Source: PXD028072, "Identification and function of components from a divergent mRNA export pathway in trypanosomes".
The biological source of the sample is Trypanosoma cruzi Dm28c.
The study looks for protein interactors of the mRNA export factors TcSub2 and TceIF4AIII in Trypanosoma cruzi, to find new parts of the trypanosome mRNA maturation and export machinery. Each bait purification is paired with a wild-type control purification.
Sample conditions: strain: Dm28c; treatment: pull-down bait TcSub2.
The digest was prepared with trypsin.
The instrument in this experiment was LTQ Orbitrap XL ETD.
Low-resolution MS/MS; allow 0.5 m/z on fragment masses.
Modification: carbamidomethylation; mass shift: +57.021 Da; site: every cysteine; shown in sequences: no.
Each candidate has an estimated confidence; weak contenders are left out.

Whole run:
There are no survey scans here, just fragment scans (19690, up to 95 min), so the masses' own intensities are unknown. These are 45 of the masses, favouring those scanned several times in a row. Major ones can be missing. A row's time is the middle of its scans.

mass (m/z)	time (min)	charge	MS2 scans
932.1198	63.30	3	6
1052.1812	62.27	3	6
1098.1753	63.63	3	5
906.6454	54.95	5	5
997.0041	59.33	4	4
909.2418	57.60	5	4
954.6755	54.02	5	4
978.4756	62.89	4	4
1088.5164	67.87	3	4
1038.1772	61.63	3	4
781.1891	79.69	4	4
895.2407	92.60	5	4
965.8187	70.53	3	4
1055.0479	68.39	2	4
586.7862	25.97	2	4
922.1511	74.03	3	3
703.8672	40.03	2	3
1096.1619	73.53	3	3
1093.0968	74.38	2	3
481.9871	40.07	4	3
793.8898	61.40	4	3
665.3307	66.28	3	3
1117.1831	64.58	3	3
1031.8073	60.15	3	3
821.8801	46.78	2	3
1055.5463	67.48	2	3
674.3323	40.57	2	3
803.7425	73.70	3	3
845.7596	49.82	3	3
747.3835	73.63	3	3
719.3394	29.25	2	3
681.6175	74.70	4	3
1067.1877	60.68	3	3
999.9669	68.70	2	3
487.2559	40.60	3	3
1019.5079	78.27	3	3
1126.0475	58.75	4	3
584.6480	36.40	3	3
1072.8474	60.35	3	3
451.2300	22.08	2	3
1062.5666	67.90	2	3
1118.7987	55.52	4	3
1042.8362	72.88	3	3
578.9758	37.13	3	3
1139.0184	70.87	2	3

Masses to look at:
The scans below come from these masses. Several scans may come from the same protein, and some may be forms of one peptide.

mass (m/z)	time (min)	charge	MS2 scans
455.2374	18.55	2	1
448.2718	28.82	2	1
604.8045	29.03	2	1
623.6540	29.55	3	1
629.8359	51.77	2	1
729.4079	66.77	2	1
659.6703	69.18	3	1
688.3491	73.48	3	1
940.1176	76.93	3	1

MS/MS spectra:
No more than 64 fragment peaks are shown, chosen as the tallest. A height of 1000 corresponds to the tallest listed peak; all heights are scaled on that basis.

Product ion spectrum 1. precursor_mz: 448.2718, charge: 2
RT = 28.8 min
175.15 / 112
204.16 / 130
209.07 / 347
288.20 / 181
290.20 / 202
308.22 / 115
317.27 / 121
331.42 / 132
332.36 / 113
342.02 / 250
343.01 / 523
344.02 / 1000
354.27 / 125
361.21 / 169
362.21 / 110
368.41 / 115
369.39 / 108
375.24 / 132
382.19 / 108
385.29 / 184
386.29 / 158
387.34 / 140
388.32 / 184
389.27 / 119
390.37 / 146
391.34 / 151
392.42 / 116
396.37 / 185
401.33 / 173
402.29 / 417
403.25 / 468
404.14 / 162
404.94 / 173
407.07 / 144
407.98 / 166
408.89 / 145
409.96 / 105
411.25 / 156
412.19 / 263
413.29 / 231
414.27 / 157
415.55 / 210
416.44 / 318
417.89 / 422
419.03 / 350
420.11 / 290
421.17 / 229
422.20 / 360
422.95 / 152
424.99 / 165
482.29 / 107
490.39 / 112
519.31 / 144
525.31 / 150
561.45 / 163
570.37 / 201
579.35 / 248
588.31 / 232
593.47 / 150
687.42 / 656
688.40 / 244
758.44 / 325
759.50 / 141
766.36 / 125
Top hit: HAVTVALGK, probability 0.95
What each peak is:
204.16  y_2
209.07  b_2
290.20  b_3-H2O or b_6^2+
308.22  b_3
317.27  y_3
388.32  y_4
570.37  y_6-H2O
579.35  b_6
588.31  y_6
687.42  y_7
688.40  y_7 isotope
758.44  y_8
759.50  y_8 isotope

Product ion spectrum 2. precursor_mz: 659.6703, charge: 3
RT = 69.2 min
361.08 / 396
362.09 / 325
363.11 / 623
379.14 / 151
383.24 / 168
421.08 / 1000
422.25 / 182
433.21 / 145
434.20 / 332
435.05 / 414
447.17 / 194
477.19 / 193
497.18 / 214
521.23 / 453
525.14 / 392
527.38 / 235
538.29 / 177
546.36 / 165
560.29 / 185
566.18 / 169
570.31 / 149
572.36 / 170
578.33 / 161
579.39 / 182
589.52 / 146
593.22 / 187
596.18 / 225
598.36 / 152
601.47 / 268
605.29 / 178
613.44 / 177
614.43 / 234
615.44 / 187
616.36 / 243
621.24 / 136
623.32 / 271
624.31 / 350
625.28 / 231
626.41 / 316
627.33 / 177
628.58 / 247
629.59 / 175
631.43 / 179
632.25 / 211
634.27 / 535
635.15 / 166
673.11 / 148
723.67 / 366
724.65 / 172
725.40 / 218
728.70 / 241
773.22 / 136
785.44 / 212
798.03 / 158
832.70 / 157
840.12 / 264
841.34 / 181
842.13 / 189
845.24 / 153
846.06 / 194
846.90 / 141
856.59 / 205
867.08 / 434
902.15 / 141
Top hit: NLEAVVVDTTETAISCVR, probability 0.90
What each peak is:
434.20  y_3
521.23  y_4
626.41  b_6
634.27  y_5
635.15  y_5 isotope
725.40  b_7
902.15  b_17^2+

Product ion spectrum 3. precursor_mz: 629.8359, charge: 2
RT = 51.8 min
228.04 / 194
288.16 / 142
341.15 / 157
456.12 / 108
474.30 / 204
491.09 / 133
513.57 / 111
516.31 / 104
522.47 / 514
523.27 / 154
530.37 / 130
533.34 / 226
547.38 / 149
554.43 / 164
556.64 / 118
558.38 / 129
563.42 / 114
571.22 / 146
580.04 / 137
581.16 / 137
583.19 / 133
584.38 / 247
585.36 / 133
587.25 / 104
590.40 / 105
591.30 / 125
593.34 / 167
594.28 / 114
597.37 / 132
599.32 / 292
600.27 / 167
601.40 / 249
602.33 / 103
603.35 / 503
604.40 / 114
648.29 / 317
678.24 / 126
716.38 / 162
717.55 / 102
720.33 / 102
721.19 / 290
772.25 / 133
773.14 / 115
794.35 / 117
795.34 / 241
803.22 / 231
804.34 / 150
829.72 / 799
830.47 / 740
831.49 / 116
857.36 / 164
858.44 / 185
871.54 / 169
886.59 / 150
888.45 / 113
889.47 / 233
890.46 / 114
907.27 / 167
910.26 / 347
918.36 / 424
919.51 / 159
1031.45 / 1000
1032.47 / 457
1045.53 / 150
Top hit: VQLDSLEADIR, probability 0.99
What each peak is:
228.04  b_2
288.16  y_2
341.15  b_3
456.12  b_4
474.30  y_4
516.31  y_9^2+
603.35  y_5
604.40  y_5 isotope
716.38  y_6
803.22  y_7
804.34  y_7 isotope
918.36  y_8
919.51  y_8 isotope
1031.45  y_9
1032.47  y_9 isotope

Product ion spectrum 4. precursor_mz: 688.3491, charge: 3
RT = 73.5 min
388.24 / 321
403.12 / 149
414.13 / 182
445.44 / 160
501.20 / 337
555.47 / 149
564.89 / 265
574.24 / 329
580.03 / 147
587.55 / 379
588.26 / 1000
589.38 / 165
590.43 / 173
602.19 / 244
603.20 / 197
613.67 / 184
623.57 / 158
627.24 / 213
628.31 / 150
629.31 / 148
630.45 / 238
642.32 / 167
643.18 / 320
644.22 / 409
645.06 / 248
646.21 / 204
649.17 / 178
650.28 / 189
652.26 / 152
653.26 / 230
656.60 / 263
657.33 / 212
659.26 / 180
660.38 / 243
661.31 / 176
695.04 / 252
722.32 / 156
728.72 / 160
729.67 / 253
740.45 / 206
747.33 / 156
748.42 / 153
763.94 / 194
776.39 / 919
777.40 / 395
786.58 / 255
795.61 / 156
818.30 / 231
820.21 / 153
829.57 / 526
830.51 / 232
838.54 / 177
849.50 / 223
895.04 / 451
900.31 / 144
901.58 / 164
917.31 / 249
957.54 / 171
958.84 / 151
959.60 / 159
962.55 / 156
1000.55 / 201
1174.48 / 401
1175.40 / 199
Top hit: MNDLQDTVQELTSSIIQK, probability 0.99
What each peak is:
388.24  y_3
445.44  y_8^2+
501.20  y_4
574.24  y_10^2+
587.55  b_10^2+
588.26  y_5
589.38  y_5 isotope
602.19  b_5
623.57  y_11^2+
644.22  b_11^2+
657.33  y_6-H2O
695.04  b_12^2+
776.39  y_7
777.40  y_7 isotope
795.61  y_14^2+
818.30  b_7
829.57  b_15-H2O^2+
838.54  b_15^2+
895.04  b_16^2+
900.31  b_8-NH3
917.31  b_8
958.84  b_17^2+
1174.48  b_10
1175.40  b_10 isotope

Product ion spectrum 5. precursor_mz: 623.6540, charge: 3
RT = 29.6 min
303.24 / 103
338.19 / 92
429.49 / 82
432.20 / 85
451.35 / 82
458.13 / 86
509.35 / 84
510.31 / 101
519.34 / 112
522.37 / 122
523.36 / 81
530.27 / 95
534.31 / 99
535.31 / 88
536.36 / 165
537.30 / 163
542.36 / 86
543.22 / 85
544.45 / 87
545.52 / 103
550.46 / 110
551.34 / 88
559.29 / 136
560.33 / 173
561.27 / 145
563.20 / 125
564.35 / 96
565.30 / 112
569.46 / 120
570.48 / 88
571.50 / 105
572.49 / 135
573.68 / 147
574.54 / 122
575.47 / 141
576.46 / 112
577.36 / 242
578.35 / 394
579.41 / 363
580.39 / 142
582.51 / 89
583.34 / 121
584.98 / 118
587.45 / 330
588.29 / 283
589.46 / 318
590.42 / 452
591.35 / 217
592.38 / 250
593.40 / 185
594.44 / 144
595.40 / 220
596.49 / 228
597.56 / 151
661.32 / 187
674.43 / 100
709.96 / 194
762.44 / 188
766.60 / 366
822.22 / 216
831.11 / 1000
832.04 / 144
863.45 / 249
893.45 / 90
Top hit: AHELANQELTTASAEKR, probability 0.99
What each peak is:
303.24  y_2
338.19  b_3
432.20  y_3 or y_8^2+
451.35  b_4
522.37  b_5
590.42  y_5
591.35  y_5 isotope
661.32  y_6
674.43  y_12^2+
709.96  y_13^2+
762.44  y_7
766.60  y_14^2+
831.11  y_15^2+
863.45  y_8
893.45  b_8

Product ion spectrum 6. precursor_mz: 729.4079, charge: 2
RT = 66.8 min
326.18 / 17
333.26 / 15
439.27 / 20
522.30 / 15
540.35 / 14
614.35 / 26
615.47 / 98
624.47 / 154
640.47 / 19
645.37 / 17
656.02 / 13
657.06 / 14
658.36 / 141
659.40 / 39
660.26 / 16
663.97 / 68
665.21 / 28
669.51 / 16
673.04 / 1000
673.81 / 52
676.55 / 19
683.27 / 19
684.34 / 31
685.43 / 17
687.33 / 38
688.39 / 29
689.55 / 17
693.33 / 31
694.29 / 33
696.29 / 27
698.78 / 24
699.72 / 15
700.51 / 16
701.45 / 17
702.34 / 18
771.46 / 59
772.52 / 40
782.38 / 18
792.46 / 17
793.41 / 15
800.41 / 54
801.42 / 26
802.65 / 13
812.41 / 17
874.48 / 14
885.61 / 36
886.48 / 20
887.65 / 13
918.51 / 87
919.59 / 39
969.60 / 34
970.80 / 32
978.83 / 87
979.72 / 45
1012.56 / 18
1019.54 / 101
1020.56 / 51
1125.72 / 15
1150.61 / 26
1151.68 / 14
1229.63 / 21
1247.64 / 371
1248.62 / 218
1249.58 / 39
Top hit: LPPMTFLPLDSVK, probability 0.99
What each peak is:
615.47  y_11-H2O^2+
624.47  y_11^2+
658.36  y_6
663.97  y_12-H2O^2+
673.04  y_12^2+
687.33  b_6
771.46  y_7
800.41  b_7
801.42  b_7 isotope
918.51  y_8
919.59  y_8 isotope
1019.54  y_9
1020.56  y_9 isotope
1150.61  y_10
1151.68  y_10 isotope
1229.63  y_11-H2O
1247.64  y_11
1248.62  y_11 isotope

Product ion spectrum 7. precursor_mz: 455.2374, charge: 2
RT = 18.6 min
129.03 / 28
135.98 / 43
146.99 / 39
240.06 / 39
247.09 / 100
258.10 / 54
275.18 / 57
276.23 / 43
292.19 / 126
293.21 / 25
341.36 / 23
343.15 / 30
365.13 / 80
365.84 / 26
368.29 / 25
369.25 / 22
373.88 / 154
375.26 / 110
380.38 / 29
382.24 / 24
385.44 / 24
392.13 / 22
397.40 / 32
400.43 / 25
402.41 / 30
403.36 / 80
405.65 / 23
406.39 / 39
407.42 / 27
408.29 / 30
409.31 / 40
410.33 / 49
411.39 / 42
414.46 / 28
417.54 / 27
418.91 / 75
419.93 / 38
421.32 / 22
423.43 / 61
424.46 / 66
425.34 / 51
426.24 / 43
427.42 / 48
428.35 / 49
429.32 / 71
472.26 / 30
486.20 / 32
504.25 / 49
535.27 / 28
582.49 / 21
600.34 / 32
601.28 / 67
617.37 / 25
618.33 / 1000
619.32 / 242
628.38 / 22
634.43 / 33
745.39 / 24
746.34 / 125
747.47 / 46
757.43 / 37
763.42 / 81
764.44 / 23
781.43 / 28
Top hit: YKNEVEK, probability 0.99
What each peak is:
275.18  b_2-NH3
292.19  b_2
373.88  y_6^2+
375.26  y_3
504.25  y_4
535.27  b_4
600.34  y_5-H2O
601.28  y_5-NH3
617.37  b_5-NH3
618.33  y_5
619.32  y_5 isotope
634.43  b_5
745.39  b_6-H2O
746.34  y_6 or b_6-NH3
763.42  b_6
764.44  b_6 isotope

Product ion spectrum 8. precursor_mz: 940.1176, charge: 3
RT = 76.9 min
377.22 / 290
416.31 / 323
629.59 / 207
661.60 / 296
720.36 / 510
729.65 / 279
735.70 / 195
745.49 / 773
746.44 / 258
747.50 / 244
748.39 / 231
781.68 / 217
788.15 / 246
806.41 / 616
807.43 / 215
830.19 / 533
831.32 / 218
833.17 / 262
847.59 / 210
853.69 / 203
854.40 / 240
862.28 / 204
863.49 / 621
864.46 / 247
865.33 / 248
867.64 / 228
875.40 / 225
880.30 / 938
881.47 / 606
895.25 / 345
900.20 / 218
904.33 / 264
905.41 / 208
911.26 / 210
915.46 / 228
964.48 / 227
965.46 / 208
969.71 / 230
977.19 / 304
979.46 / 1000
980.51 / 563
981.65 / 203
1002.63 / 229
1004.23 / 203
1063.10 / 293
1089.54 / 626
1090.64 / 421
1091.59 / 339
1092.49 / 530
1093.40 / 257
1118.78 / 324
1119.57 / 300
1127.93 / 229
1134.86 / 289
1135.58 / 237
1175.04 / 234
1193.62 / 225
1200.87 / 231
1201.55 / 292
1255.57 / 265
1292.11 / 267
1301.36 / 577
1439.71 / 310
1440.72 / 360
Top hit: YDTAIETAVQYALGQTLVCNGMAEAK via the M+1 peak, probability 0.65 or YDTAIETAVQ[+0.9840]YALGQTLVCNGMAEAK, probability 0.15 or YDTAIETAVQYALGQTLVCN[+0.9840]GMAEAK, probability 0.05
What each peak is (first sequence):
661.60  y_12^2+
720.36  y_7
854.40  b_16-H2O^2+ or y_16-H2O^2+
863.49  y_16^2+ or b_16^2+
865.33  b_8
880.30  y_8
881.47  y_8 isotope
964.48  b_9
969.71  b_18^2+
977.19  y_18^2+
979.46  y_9
980.51  y_9 isotope
1063.10  y_20^2+
1092.49  y_10 or b_10
1127.93  y_21^2+
1175.04  y_22-H2O^2+
1193.62  y_11
1200.87  b_22^2+
1255.57  b_11
1439.71  b_13

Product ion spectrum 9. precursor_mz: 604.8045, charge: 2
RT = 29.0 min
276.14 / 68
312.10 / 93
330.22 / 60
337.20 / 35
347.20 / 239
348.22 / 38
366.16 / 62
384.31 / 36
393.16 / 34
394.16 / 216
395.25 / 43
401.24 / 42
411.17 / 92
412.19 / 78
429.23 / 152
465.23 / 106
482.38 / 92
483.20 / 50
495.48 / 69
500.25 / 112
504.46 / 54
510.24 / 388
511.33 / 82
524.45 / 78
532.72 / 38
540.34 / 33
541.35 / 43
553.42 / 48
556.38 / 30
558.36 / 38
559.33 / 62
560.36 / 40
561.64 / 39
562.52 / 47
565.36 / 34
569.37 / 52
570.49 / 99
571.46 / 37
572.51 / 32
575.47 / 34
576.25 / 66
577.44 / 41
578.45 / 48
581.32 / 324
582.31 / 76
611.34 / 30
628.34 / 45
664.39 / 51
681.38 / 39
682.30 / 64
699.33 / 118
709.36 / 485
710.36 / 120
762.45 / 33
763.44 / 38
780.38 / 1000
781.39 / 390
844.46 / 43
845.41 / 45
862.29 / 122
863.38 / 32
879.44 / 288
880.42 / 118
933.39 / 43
Top hit: GSGQVAQAYATR, probability 0.99
What each peak is:
276.14  y_2
312.10  b_4-H2O
347.20  y_3
401.24  a_5
411.17  b_5-H2O
429.23  b_5
500.25  b_6
510.24  y_4
511.33  y_4 isotope
581.32  y_5
582.31  y_5 isotope
611.34  b_7-NH3
628.34  b_7
681.38  b_8-H2O
682.30  b_8-NH3
699.33  b_8
709.36  y_6
710.36  y_6 isotope
762.45  y_7-H2O
763.44  y_7-NH3
780.38  y_7
781.39  y_7 isotope
844.46  b_9-H2O
845.41  b_9-NH3
862.29  b_9
863.38  b_9 isotope
879.44  y_8
880.42  y_8 isotope
933.39  b_10

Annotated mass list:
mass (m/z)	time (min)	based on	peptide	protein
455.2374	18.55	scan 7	YKNEVEK	40S ribosomal protein S16 (V5BQ45)
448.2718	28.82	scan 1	HAVTVALGK	Structural maintenance of chromosomes protein (V5BY13)
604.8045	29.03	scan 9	GSGQVAQAYATR	40S ribosomal protein S16 (V5BQ45)
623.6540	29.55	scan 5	AHELANQELTTASAEKR	Structural maintenance of chromosomes protein (V5BY13)
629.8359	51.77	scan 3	VQLDSLEADIR	Structural maintenance of chromosomes protein (V5BY13)
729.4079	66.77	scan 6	LPPMTFLPLDSVK	Structural maintenance of chromosomes protein (V5BY13)
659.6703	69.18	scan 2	NLEAVVVDTTETAISCVR	Structural maintenance of chromosomes protein (V5BY13)
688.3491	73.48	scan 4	MNDLQDTVQELTSSIIQK	Structural maintenance of chromosomes protein (V5BY13)
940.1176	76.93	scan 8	YDTAIETAVQYALGQTLVCNGMAEAK via the M+1 peak (modification uncertain)	Structural maintenance of chromosomes protein (V5BY13)

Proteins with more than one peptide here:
- Scans 1, 2, 3, 4, 5, 6 and 8: 7 peptides of Structural maintenance of chromosomes protein (TCDM_00137, V5BY13). These scans cover residues 193-209, 461-478, 549-575, 582-594, 618-643 and 900-910 of its 1265 residues.
- Scans 7 and 9: 2 peptides of 40S ribosomal protein S16 (TCDM_14278, V5BQ45). These scans cover residues 77-88 and 102-108 of its 149 residues.